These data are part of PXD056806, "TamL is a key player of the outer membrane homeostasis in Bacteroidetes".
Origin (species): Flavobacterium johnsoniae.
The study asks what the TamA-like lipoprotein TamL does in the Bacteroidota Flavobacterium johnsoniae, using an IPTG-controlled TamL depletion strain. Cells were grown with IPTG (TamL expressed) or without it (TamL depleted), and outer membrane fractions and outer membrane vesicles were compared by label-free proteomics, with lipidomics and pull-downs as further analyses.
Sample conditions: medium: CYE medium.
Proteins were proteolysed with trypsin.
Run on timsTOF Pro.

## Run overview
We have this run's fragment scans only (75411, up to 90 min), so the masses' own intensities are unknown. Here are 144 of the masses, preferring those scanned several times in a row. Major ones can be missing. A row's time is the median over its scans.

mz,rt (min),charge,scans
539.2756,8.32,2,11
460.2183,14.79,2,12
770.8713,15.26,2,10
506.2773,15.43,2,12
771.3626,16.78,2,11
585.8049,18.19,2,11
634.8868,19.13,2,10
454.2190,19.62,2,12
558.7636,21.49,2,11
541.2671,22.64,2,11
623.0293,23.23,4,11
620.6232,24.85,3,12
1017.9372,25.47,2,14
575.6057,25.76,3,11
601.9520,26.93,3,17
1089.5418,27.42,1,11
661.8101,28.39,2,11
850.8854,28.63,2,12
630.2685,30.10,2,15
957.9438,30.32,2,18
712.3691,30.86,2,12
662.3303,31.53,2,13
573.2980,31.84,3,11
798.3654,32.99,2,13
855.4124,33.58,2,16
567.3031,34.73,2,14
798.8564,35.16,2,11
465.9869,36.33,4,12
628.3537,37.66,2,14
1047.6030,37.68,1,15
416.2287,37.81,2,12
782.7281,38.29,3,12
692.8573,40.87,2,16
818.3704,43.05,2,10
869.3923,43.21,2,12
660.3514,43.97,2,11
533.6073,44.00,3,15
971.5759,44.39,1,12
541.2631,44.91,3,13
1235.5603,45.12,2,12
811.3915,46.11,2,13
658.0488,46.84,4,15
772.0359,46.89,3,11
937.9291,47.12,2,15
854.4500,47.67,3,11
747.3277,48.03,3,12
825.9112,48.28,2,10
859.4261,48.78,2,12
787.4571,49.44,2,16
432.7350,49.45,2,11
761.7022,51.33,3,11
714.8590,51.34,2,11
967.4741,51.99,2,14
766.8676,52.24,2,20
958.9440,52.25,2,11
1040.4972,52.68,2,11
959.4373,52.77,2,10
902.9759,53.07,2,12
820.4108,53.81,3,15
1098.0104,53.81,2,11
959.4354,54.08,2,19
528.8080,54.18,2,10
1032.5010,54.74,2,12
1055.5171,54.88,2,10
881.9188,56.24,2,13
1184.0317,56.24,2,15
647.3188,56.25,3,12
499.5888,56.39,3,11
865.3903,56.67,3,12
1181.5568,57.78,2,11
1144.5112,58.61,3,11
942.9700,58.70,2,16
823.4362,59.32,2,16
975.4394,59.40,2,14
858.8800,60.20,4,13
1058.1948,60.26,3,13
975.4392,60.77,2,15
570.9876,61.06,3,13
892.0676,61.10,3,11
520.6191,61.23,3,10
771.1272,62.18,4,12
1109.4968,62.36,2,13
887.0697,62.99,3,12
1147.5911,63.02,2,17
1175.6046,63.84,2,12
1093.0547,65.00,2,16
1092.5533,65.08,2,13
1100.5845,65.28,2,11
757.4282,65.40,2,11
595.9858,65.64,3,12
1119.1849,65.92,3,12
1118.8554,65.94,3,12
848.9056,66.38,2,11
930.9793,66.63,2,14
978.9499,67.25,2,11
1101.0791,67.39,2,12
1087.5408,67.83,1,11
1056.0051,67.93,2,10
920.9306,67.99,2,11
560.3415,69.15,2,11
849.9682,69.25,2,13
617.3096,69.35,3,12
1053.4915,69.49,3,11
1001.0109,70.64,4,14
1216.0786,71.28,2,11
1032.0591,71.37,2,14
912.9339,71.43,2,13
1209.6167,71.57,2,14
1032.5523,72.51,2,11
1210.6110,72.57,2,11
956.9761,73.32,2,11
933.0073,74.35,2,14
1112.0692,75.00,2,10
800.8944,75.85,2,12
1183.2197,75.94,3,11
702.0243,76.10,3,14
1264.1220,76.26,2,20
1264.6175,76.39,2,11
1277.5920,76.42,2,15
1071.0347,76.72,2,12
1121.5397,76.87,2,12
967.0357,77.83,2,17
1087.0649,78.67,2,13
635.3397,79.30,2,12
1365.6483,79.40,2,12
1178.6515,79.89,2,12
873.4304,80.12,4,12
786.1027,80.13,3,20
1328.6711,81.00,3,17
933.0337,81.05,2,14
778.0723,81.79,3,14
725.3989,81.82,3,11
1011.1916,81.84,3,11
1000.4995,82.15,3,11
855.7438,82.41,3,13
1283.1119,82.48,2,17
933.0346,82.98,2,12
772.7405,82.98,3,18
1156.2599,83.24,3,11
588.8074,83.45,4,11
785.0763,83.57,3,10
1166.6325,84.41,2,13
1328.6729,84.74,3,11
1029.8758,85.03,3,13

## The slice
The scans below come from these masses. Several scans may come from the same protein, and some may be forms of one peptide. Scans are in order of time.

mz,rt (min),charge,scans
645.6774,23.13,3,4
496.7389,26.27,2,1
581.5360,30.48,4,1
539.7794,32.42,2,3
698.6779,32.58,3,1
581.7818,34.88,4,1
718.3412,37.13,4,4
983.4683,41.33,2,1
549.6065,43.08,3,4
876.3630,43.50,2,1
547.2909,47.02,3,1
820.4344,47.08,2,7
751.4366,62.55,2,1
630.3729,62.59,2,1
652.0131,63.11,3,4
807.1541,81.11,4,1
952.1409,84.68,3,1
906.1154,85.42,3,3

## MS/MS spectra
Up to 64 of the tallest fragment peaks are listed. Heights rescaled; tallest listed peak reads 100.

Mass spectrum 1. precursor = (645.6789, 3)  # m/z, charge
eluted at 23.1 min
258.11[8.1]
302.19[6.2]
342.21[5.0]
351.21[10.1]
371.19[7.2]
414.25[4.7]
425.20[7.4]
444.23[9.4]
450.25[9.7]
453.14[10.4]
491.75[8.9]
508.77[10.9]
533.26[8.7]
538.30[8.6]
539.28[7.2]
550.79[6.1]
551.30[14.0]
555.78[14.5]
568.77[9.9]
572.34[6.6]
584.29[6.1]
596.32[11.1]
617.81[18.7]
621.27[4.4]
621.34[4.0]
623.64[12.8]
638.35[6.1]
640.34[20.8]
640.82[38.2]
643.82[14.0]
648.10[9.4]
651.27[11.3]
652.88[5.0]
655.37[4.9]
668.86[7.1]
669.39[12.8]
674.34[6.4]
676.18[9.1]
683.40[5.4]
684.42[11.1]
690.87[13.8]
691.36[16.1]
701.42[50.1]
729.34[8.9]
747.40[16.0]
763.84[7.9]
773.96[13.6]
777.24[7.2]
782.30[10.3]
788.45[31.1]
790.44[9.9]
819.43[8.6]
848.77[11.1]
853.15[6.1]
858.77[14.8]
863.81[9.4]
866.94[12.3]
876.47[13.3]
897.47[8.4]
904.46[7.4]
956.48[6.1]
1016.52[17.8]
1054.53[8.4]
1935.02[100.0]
Fragment ions: 701.42 = y6, 351.21 = y6^2, 788.45 = y7 +S, 1016.52 = y9 +NN, 508.77 = y9^2, 640.82 = y11^2 +YT, 655.37 = b6, 617.81 = b11^2, 683.40 = y6-H2O, 342.21 = y6-H2O^2, 550.79 = y10-NH3^2, 866.94 = y15-NH3^2, 538.30 = b5-H2O, 539.28 = b5-NH3, 638.35 = b6-NH3, 371.19 = internal QEL
Proposed sequence: GKQELVYTNNSPDTLKK (fairly confident, 90%)
Protein: Peptidase family M1, membrane alanine aminopeptidase (Fjoh_1191, A5FKP8)

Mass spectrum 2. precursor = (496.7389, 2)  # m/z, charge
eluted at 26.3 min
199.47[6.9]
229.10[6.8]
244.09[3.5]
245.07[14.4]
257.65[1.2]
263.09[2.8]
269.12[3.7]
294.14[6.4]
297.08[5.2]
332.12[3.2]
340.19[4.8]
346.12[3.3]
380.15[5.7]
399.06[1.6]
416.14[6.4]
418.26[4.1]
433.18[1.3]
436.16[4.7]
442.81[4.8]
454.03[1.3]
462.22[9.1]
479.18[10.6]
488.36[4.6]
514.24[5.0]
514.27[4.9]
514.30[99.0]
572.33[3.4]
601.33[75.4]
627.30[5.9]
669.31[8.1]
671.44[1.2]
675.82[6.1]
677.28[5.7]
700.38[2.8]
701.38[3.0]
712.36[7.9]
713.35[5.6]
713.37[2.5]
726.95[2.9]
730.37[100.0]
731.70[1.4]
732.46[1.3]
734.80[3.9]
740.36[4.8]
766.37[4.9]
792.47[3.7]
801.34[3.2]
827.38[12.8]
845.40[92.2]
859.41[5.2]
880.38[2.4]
Fragment ions: 514.30 = y4, 601.33 = y5 +S, 730.37 = y6 +E, 845.40 = y7 +D, 479.18 = b4, 712.36 = y6-H2O, 713.35 = y6-NH3, 245.07 = internal DE
Proposed sequence: FDESPIER (confident, 99%)
Protein: Hypothetical lipoprotein (Fjoh_2891, A5FFW4)

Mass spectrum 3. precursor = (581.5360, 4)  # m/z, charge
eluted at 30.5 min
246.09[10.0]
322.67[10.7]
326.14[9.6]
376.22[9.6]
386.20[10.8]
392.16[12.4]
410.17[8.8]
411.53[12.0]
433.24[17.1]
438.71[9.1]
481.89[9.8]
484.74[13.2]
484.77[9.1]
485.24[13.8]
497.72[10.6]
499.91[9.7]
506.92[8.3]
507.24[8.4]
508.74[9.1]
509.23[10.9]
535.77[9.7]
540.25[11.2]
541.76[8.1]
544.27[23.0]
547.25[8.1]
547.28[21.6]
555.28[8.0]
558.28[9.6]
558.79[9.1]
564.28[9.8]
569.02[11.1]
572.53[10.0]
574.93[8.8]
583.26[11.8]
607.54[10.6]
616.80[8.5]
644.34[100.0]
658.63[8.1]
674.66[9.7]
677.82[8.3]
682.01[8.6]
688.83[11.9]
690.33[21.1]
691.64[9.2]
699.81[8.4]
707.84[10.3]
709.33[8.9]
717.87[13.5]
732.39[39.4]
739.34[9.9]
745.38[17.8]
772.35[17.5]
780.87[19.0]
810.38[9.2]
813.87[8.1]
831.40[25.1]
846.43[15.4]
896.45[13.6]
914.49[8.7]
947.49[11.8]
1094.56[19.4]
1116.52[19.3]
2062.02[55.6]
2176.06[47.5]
Fragment ions: 433.24 = y4, 547.28 = y5 +N, 644.34 = y6 +P, 322.67 = y6^2, 745.38 = y7 +T, 846.43 = y8 +T, 947.49 = y9 +T, 1094.56 = y10 +F, 896.45 = y16^2, 2062.02 = y19 +GGR, 2176.06 = y20 +N, 558.28 = b10^2, 688.83 = b12^2 +NF, 739.34 = b13^2 +T, 780.87 = b14-H2O^2, 831.40 = b15-H2O^2
Proposed sequence: FNGGRPSVYHNFTTTPNNTAK (confident, 99%)
Protein: Hypothetical lipoprotein (Fjoh_2891, A5FFW4)

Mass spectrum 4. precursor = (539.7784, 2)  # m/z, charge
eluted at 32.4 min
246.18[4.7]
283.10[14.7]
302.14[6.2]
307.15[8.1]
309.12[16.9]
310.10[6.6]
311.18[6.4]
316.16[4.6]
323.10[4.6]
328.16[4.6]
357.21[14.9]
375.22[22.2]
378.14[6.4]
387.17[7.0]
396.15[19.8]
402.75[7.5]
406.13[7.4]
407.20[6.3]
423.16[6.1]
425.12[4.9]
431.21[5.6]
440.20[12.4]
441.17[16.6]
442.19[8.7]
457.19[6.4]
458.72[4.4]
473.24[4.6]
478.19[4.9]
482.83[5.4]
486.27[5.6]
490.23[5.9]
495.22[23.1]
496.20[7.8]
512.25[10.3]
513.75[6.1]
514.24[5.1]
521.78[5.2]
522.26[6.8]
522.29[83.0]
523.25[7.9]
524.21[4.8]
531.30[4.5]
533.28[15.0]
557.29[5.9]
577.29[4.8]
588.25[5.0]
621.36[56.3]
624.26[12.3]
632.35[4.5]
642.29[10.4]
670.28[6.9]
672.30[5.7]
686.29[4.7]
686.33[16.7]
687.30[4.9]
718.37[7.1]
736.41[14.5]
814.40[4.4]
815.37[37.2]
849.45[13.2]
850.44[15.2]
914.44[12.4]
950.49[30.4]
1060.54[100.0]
Fragment ions: 246.18 = y2 +VK, 375.22 = y3 +E, 522.29 = y4 +F, 621.36 = y5 +V, 311.18 = y5^2, 849.45 = y7 +NN, 950.49 = y8 +T, 357.21 = y3-H2O, 718.37 = y6-NH3, 441.17 = b4-NH3, 686.33 = b6-H2O, 687.30 = b6-NH3, 815.37 = b7-H2O, 914.44 = b8-H2O, 316.16 = a3, 490.23 = internal NVFE
Proposed sequence: QTNNVFEVK (confident, 99%)
Protein: Peptidase family M1, membrane alanine aminopeptidase (Fjoh_1191, A5FKP8)

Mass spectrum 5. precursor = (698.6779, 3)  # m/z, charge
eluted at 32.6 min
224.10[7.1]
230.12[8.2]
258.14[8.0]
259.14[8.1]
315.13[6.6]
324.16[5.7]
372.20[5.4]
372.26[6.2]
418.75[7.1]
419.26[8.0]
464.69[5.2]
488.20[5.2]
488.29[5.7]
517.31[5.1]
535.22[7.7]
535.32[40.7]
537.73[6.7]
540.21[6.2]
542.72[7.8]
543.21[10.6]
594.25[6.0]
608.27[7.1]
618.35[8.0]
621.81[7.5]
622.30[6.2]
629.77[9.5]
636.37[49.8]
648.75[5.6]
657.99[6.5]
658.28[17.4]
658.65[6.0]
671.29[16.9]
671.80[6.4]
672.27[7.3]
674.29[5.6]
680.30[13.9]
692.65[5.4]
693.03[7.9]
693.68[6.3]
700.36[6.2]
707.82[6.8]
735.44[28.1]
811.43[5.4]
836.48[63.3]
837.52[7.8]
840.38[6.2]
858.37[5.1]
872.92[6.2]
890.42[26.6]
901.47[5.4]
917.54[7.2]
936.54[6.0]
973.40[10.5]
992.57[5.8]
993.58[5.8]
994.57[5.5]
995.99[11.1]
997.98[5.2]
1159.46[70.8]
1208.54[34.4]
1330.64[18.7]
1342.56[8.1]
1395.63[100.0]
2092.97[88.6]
Fragment ions: 372.26 = y3 +PKK, 535.32 = y4 +Y, 636.37 = y5 +T, 735.44 = y6 +V, 836.48 = y7 +T, 418.75 = y7^2, 992.57 = y9 +GV, 890.42 = y16^2, 372.20 = b4, 858.37 = b8, 973.40 = b9 +D, 1159.46 = b11 +EG, 629.77 = b12^2 +V, 680.30 = b13^2 +T, 517.31 = y4-H2O, 618.35 = y5-H2O, 917.54 = y8-H2O, 840.38 = b8-H2O, 542.72 = b10-H2O^2, 543.21 = b10-NH3^2, 1342.56 = b13-NH3, 671.29 = b13-H2O^2, 258.14 = internal SIG
Proposed sequence: NSIGHGYEDEGVTVTYPKK (confident, 99%)
Protein: Peptidase family M1, membrane alanine aminopeptidase (Fjoh_1191, A5FKP8)

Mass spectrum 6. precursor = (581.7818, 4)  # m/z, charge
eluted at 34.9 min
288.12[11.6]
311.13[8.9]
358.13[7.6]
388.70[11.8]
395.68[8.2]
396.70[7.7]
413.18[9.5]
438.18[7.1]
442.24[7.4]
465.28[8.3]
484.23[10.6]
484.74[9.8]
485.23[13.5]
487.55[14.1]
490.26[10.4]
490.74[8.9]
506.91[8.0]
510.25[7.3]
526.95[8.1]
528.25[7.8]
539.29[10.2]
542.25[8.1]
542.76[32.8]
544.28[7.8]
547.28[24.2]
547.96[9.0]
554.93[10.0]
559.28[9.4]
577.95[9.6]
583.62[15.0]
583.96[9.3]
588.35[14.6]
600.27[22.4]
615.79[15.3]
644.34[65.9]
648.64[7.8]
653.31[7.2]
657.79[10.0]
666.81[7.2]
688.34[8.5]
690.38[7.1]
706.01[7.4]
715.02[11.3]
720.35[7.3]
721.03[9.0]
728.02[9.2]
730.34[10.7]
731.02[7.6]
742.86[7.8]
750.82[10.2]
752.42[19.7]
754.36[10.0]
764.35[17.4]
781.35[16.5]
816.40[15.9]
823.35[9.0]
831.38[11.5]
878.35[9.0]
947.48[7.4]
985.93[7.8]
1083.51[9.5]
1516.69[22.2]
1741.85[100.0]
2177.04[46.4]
Against scan 3, the neutral mass is about 0.98 Da heavier. The peaks in common include scan 3's y5, y6 and y9. Shifted by that mass: that scan's y20 to 2177.04.
Fragment ions: 547.28 = y5, 644.34 = y6 +P, 947.48 = y9 +TTT, 2177.04 = y20, 816.40 = b8, 615.79 = b11^2 +YHN, 781.35 = b14-H2O^2
Proposed sequence: FN(+0.98)GGRPSVYHNFTTTPNNTAK (fairly confident, 85%)
Protein: Hypothetical lipoprotein (Fjoh_2891, A5FFW4)

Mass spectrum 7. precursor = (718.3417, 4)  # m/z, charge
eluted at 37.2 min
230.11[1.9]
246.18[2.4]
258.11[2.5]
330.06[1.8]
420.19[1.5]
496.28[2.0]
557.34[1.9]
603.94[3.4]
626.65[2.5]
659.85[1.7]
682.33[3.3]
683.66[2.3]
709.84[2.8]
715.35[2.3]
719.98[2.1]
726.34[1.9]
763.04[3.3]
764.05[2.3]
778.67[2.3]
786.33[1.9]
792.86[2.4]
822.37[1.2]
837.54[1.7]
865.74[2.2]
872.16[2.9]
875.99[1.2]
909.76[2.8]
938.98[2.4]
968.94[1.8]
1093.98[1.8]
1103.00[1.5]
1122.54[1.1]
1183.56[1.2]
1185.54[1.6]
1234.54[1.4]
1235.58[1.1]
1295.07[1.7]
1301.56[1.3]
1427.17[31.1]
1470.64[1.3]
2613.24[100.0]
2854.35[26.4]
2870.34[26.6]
Fragment ions: 246.18 = y2 +VK, 496.28 = y4 +SY, 938.98 = y15^2, 683.66 = y17^3 +GD, 763.04 = y19^3 +TH, 2613.24 = y22 +PQT, 258.11 = b2 +EQ, 822.37 = b7, 1185.54 = y20-H2O^2, 230.11 = a2, 2870.34 = p
Proposed sequence: EQPQTTHGDRYDENRPYSISSYVK (fairly confident, 90%)
Protein: Peptidase family M1, membrane alanine aminopeptidase (Fjoh_1191, A5FKP8)

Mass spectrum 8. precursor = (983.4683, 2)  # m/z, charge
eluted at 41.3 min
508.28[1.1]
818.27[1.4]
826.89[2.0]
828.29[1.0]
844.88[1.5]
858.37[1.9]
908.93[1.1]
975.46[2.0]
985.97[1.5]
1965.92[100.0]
Fragment ions: 508.28 = y4, 858.37 = b8, 1965.92 = p
Proposed sequence: NSIGHGYEDEGVTVTYPK (tentative, 60%)
Protein: Peptidase family M1, membrane alanine aminopeptidase (Fjoh_1191, A5FKP8), if the peptide is right

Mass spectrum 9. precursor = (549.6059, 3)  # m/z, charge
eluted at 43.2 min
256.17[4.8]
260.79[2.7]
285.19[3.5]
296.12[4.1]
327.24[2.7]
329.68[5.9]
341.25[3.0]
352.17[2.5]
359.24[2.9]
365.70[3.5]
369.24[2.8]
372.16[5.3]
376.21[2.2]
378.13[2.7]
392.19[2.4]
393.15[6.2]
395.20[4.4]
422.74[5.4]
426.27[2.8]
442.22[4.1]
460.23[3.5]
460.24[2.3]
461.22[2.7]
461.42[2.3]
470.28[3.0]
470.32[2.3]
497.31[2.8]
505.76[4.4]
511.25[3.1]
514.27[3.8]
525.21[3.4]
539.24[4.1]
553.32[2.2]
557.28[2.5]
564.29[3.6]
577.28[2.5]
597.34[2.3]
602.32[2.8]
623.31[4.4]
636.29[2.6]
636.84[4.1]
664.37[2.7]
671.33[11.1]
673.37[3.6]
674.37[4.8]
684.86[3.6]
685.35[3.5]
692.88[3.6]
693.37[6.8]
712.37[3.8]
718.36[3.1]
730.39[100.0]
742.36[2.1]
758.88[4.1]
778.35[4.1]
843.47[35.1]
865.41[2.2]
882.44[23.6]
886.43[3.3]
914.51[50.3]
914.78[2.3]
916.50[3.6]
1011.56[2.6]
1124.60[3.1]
Fragment ions: 460.24 = y4, 671.33 = y6 +PN, 882.44 = y8 +PN, 505.76 = y9^2 +K, 692.88 = y12^2 +NFI, 865.41 = y8-NH3, 742.36 = b13-NH3^2
Proposed sequence: MMNFIKPNPNPSEK (fairly confident, 90%)
Protein: Peptidase family M1, membrane alanine aminopeptidase (Fjoh_1191, A5FKP8)
Likely interfering peptide: ALAIGANEAIR (2+), giving 256.17 = b3, 426.27 = b5, 497.31 = b6, 602.32 = y5, 730.39 = y7, 843.47 = y8, 914.51 = y9

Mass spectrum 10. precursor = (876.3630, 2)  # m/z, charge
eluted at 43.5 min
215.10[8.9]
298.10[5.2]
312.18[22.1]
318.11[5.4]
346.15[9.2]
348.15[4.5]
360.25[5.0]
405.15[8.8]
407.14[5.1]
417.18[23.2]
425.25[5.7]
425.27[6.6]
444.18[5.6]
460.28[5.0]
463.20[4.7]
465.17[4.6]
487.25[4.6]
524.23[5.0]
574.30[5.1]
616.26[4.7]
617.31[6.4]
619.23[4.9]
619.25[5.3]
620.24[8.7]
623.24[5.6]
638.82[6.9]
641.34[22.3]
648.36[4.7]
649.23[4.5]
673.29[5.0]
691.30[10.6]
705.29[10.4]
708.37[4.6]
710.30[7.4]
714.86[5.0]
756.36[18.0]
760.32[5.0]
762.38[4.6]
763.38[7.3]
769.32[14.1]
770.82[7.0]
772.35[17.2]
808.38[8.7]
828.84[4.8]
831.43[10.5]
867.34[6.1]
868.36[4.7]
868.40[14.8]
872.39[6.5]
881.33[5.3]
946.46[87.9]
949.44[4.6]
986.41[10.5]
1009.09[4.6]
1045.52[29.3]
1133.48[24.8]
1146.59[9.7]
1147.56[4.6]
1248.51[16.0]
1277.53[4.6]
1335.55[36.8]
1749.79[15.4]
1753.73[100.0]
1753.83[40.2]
Fragment ions: 312.18 = y2 +HR, 425.27 = y3 +I, 641.34 = y5 +TD, 756.36 = y6 +D, 986.41 = y8 +DD, 1133.48 = y9 +F, 1248.51 = y10 +D, 1335.55 = y11 +S, 769.32 = y13^2 +MA, 215.10 = b2 +VD, 346.15 = b3 +M, 417.18 = b4 +A, 619.23 = b6 +SD, 881.33 = b8 +FD, 616.26 = y10-NH3^2, 760.32 = y13-H2O^2, 867.34 = p-H2O^2, 318.11 = internal DMA
Proposed sequence: VDMASDFDDDTDIHR (confident, 99%)
Protein: Hypothetical lipoprotein (Fjoh_2891, A5FFW4)

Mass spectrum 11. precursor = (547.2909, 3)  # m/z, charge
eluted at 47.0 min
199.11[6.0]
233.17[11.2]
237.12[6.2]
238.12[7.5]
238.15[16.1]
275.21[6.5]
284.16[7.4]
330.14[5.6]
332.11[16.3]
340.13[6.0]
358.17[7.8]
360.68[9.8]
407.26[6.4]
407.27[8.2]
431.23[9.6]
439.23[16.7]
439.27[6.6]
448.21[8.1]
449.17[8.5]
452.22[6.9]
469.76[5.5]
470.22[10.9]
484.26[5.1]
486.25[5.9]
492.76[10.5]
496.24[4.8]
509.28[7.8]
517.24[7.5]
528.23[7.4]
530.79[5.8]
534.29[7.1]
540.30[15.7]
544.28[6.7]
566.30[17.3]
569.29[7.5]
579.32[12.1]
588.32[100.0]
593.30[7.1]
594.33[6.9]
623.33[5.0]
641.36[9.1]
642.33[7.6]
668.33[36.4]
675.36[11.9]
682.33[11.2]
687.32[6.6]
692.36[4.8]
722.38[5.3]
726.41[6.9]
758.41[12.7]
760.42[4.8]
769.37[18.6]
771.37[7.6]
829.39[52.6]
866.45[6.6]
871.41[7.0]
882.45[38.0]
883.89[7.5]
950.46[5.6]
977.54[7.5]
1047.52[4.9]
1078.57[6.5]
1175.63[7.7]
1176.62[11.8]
Fragment ions: 275.21 = y2 +KK, 668.33 = y5 +DDY, 769.37 = y6 +T, 882.45 = y7 +I, 1078.57 = y9 +PV, 1175.63 = y10 +P, 588.32 = y10^2, 758.41 = b7, 530.79 = y9-H2O^2, 579.32 = y10-H2O^2, 237.12 = a2, 332.11 = internal TDD
Proposed sequence: YTTVPPVITDDYKK (fairly confident, 90%)
Protein: Hypothetical lipoprotein (Fjoh_2891, A5FFW4)

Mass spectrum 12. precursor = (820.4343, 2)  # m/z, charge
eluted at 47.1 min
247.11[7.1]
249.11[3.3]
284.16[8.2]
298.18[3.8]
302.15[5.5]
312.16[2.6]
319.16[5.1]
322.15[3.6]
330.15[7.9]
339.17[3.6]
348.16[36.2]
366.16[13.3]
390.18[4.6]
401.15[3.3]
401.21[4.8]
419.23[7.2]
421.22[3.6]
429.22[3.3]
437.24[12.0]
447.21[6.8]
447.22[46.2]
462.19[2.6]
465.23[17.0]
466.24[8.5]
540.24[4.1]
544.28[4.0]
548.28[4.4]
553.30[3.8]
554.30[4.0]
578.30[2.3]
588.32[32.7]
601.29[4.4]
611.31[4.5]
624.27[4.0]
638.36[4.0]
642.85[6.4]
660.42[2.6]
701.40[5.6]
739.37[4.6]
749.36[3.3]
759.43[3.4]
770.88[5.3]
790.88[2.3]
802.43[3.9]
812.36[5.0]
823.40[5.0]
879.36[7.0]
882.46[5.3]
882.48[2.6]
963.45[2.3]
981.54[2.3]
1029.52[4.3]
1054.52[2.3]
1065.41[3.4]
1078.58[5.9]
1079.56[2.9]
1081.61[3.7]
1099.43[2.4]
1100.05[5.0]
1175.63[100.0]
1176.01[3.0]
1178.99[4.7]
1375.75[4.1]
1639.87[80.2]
Same neutral mass as scan 11, in a different charge state and at about the same time. Recurring here: scan 11's y7, y9, y10 and y10^2.
Fragment ions: 553.30 = y4, 882.46 = y7 +ITD, 981.54 = y8 +V, 1078.58 = y9 +P, 1175.63 = y10 +P, 588.32 = y10^2, 1375.75 = y12 +TV, 366.16 = b3 +YTT, 465.23 = b4 +V, 247.11 = b2-H2O, 348.16 = b3-H2O, 447.22 = b4-H2O, 544.28 = b5-H2O, 437.24 = a4, 1639.87 = p, 298.18 = internal TVP
Proposed sequence: YTTVPPVITDDYKK (confident, 99%)
Protein: Hypothetical lipoprotein (Fjoh_2891, A5FFW4)

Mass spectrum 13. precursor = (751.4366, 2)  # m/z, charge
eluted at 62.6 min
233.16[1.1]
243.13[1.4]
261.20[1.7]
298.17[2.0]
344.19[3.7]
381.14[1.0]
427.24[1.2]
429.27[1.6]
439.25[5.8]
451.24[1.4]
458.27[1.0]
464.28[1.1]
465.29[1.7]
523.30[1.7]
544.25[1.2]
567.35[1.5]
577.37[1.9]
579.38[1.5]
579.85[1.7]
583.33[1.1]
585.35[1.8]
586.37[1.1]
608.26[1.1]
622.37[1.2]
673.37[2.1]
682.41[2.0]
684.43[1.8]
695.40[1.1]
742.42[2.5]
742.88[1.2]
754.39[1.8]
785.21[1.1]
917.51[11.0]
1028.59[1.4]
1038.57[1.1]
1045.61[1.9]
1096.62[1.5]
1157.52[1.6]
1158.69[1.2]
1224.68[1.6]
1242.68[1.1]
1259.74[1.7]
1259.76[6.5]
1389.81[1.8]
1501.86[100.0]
Fragment ions: 464.28 = y4, 577.37 = y5 +I, 917.51 = y8 +PNE, 1045.61 = y9 +K, 523.30 = y9^2, 1158.69 = y10 +L, 579.85 = y10^2, 1259.74 = y11 +T, 243.13 = b2 +IE, 344.19 = b3 +T, 585.35 = b5 +LK, 682.41 = b6 +P, 1038.57 = b9 +NEI, 1242.68 = b11 +GF, 1028.59 = y9-NH3, 439.25 = b4-H2O, 567.35 = b5-H2O, 1224.68 = b11-H2O, 742.42 = p-H2O^2, 1501.86 = p
Proposed sequence: IETLKPNEIGFLK (confident, 99%)
Protein: Peptidase family M1, membrane alanine aminopeptidase (Fjoh_1191, A5FKP8)

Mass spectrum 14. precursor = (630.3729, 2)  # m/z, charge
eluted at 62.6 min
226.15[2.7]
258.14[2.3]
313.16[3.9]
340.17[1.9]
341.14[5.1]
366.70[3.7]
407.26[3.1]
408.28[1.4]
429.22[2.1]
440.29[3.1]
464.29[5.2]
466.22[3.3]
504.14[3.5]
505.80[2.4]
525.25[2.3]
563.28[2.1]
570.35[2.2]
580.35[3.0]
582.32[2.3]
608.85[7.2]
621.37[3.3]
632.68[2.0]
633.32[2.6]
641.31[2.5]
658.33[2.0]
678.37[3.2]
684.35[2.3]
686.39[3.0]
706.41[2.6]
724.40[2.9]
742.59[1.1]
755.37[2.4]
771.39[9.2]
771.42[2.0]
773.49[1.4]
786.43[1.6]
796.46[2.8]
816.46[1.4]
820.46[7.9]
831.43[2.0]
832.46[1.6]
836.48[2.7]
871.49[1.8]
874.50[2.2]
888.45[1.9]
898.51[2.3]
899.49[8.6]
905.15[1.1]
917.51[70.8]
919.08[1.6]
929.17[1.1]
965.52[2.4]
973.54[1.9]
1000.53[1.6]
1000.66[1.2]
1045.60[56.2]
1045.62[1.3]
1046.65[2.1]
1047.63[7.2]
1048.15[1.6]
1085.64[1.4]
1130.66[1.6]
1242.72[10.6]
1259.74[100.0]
Compared with scan 13, this peptide measures about 242.13 Da lighter. The peaks in common include scan 13's y4, y8 and y9. Moved by the same mass: that scan's b6 to 440.29 (b4 here), b9 to 796.46 (b7 here).
Fragment ions: 407.26 = y3 +FLK, 464.29 = y4 +G, 706.41 = y6 +EI, 820.46 = y7 +N, 917.51 = y8 +P, 1045.60 = y9 +K, 440.29 = b4, 796.46 = b7 +NEI, 1000.53 = b9 +GF, 899.49 = y8-H2O, 621.37 = p-H2O^2, 1259.74 = p, 226.15 = internal KP, 341.14 = internal PNE
Proposed sequence: TLKPNEIGFLK (confident, 99%)
Protein: Peptidase family M1, membrane alanine aminopeptidase (Fjoh_1191, A5FKP8)

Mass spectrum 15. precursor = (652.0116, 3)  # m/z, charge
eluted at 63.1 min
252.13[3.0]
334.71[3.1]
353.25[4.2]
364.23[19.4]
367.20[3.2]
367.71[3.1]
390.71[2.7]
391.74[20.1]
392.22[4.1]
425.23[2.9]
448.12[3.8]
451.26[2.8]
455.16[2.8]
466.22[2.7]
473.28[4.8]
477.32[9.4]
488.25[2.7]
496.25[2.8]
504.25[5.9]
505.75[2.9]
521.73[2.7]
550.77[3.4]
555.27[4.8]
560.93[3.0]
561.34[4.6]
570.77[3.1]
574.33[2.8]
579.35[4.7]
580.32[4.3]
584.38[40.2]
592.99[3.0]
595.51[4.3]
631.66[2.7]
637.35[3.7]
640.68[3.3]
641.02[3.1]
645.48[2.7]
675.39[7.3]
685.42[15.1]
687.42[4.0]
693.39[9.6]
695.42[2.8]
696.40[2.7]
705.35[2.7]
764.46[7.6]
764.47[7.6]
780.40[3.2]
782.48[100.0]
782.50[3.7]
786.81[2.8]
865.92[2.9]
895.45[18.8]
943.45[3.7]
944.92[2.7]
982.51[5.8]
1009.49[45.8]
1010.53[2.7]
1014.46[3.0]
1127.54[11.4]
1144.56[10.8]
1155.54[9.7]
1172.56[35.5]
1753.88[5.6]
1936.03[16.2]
Fragment ions: 584.38 = y6, 685.42 = y7 +T, 782.48 = y8 +P, 391.74 = y8^2, 473.28 = y9^2 +Y, 364.23 = b3 +IHL, 477.32 = b4 +L, 693.39 = b6 +SE, 390.71 = b7^2 +S, 895.45 = b8 +D, 1009.49 = b9 +N, 1172.56 = b10 +Y, 764.47 = y8-H2O, 675.39 = b6-H2O, 496.25 = b9-H2O^2, 1155.54 = b10-NH3, 1144.56 = a10, 367.20 = internal PTPA, 451.26 = internal HLLS, 579.35 = internal PTPALV
Proposed sequence: IHLLSESDNYPTPALVGK (confident, 99%)
Protein: Hypothetical lipoprotein (Fjoh_2891, A5FFW4)

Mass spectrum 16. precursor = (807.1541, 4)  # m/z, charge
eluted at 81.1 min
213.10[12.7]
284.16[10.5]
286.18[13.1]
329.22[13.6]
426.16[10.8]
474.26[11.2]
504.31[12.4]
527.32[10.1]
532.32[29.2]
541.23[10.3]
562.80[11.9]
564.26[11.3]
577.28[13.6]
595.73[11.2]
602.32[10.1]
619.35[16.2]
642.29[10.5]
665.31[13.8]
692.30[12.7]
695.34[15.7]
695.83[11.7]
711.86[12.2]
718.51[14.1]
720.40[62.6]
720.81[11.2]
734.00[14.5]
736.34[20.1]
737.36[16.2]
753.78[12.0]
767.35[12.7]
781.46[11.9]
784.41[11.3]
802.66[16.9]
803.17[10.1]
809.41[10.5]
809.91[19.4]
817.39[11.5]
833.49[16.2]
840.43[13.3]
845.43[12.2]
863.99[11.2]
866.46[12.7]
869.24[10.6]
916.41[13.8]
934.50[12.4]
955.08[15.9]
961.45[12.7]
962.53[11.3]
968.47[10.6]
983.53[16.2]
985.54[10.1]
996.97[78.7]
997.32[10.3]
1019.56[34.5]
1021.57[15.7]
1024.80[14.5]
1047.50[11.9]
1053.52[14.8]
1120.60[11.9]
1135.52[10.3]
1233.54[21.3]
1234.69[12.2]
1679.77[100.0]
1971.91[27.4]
Fragment ions: 532.32 = y4, 619.35 = y5 +S, 720.40 = y6 +T, 833.49 = y7 +I, 962.53 = y8 +E, 1019.56 = y9 +G, 1120.60 = y10 +T, 577.28 = b10^2, 1679.77 = b15, 961.45 = b17^2 +IE, 996.97 = b18^2 +A, 1053.52 = b19^2 +I, 602.32 = y5-NH3, 1135.52 = b10-H2O, 802.66 = p-H2O^4, 286.18 = internal AIT
Proposed sequence: ATAKDWDDLHDNTPVIEAITGEITSPLFR (fairly confident, 90%)
Protein: Hypothetical lipoprotein (Fjoh_2891, A5FFW4)

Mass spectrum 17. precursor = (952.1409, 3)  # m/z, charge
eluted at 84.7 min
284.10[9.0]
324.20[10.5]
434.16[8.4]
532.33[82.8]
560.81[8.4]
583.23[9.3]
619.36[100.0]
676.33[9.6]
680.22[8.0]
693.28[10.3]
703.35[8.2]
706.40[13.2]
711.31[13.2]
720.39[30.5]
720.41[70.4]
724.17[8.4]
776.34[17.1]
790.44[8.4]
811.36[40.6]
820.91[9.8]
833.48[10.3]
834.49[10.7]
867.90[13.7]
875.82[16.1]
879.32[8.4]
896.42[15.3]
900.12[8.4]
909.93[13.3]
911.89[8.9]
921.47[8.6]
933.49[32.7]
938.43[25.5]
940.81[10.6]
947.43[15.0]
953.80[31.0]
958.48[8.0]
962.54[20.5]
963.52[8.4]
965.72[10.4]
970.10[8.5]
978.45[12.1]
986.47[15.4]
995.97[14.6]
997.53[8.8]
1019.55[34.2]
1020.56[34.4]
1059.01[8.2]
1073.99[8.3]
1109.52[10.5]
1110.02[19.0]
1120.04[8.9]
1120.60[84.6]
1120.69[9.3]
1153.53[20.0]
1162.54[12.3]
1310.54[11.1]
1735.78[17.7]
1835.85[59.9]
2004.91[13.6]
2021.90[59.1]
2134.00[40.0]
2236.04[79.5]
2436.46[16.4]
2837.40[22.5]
Relative to scan 16, this peptide measures about 371.19 Da lighter. Shared peaks include scan 16's y4, y5, y6, y7, y8, y9 and y10.
Fragment ions: 532.33 = y4, 619.36 = y5 +S, 720.41 = y6 +T, 833.48 = y7 +I, 962.54 = y8 +E, 1019.55 = y9 +G, 1120.60 = y10 +T, 560.81 = y10^2, 711.31 = b12^2, 811.36 = b14^2 +EA, 867.90 = b15^2 +I, 1835.85 = b16 +T, 2021.90 = b18 +GE, 2236.04 = b20 +IT, 284.10 = b2-H2O, 879.32 = b7-H2O, 909.93 = b16-NH3^2, 938.43 = b17-NH3^2, 2004.91 = b18-NH3, 1059.01 = b19-H2O^2, 1109.52 = b20-H2O^2, 1110.02 = b20-NH3^2, 1153.53 = b21-NH3^2, 834.49 = y7 isotope, 1020.56 = y9 isotope
Proposed sequence: DWDDLHDNTPVIEAITGEITSPLFR (fairly confident, 90%)
Protein: Hypothetical lipoprotein (Fjoh_2891, A5FFW4)

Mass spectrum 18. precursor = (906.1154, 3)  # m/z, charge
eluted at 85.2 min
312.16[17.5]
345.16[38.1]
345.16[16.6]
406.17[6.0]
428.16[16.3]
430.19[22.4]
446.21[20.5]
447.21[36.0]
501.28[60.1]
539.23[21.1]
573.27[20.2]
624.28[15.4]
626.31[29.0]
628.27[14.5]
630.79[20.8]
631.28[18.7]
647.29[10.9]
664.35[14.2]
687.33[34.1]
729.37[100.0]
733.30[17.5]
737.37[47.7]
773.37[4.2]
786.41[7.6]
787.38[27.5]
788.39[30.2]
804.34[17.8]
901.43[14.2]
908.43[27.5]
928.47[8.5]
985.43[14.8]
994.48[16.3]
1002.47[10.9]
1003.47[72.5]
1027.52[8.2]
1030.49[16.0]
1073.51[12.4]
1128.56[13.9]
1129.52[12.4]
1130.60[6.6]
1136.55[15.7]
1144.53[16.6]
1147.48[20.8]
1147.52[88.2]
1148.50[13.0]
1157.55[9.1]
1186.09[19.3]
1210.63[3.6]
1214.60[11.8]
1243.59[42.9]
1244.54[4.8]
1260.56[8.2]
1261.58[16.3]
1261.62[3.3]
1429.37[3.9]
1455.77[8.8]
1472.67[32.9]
Fragment ions: no assignments
Proposed sequence: unknown
Part of the spectrum fits: NMVTGAAQMDGAILVVAATDGPMPQTR (3+), giving 501.28 = y4, 729.37 = y6, 1002.47 = y9, 1073.51 = y10, 1144.53 = y11, 1147.48 = b12, 1455.77 = y14

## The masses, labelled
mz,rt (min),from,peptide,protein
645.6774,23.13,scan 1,GKQELVYTNNSPDTLKK,"Peptidase family M1, membrane alanine aminopeptidase (A5FKP8)"
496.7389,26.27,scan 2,FDESPIER,Hypothetical lipoprotein (A5FFW4)
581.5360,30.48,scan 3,FNGGRPSVYHNFTTTPNNTAK,Hypothetical lipoprotein (A5FFW4)
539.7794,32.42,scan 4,QTNNVFEVK,"Peptidase family M1, membrane alanine aminopeptidase (A5FKP8)"
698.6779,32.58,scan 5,NSIGHGYEDEGVTVTYPKK,"Peptidase family M1, membrane alanine aminopeptidase (A5FKP8)"
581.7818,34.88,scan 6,FN(+0.98)GGRPSVYHNFTTTPNNTAK,Hypothetical lipoprotein (A5FFW4)
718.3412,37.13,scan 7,EQPQTTHGDRYDENRPYSISSYVK,"Peptidase family M1, membrane alanine aminopeptidase (A5FKP8)"
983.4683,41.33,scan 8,NSIGHGYEDEGVTVTYPK (uncertain),"Peptidase family M1, membrane alanine aminopeptidase (A5FKP8), if the peptide is right"
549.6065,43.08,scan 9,MMNFIKPNPNPSEK,"Peptidase family M1, membrane alanine aminopeptidase (A5FKP8)"
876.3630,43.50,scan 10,VDMASDFDDDTDIHR,Hypothetical lipoprotein (A5FFW4)
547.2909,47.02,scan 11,YTTVPPVITDDYKK,Hypothetical lipoprotein (A5FFW4)
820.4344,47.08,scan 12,YTTVPPVITDDYKK,Hypothetical lipoprotein (A5FFW4)
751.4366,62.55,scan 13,IETLKPNEIGFLK,"Peptidase family M1, membrane alanine aminopeptidase (A5FKP8)"
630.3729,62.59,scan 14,TLKPNEIGFLK,"Peptidase family M1, membrane alanine aminopeptidase (A5FKP8)"
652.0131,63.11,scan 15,IHLLSESDNYPTPALVGK,Hypothetical lipoprotein (A5FFW4)
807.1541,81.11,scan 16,ATAKDWDDLHDNTPVIEAITGEITSPLFR,Hypothetical lipoprotein (A5FFW4)
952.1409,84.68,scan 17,DWDDLHDNTPVIEAITGEITSPLFR,Hypothetical lipoprotein (A5FFW4)
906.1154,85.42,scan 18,unlabelled,-

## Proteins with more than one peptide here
- Scans 1, 4, 5, 7, 9, 13 and 14: 7 peptides of Peptidase family M1, membrane alanine aminopeptidase (Fjoh_1191, A5FKP8). These scans cover residues 60-76, 123-135, 252-270, 443-466, 578-591 and 632-640 of its 640 residues. Scan 8 may belong here too.
- Scans 2, 3, 6, 10, 11, 12, 15, 16 and 17: 7 peptides of Hypothetical lipoprotein (Fjoh_2891, A5FFW4). These scans cover residues 31-38, 83-97, 118-135, 169-197, 284-297 and 360-380 of its 447 residues.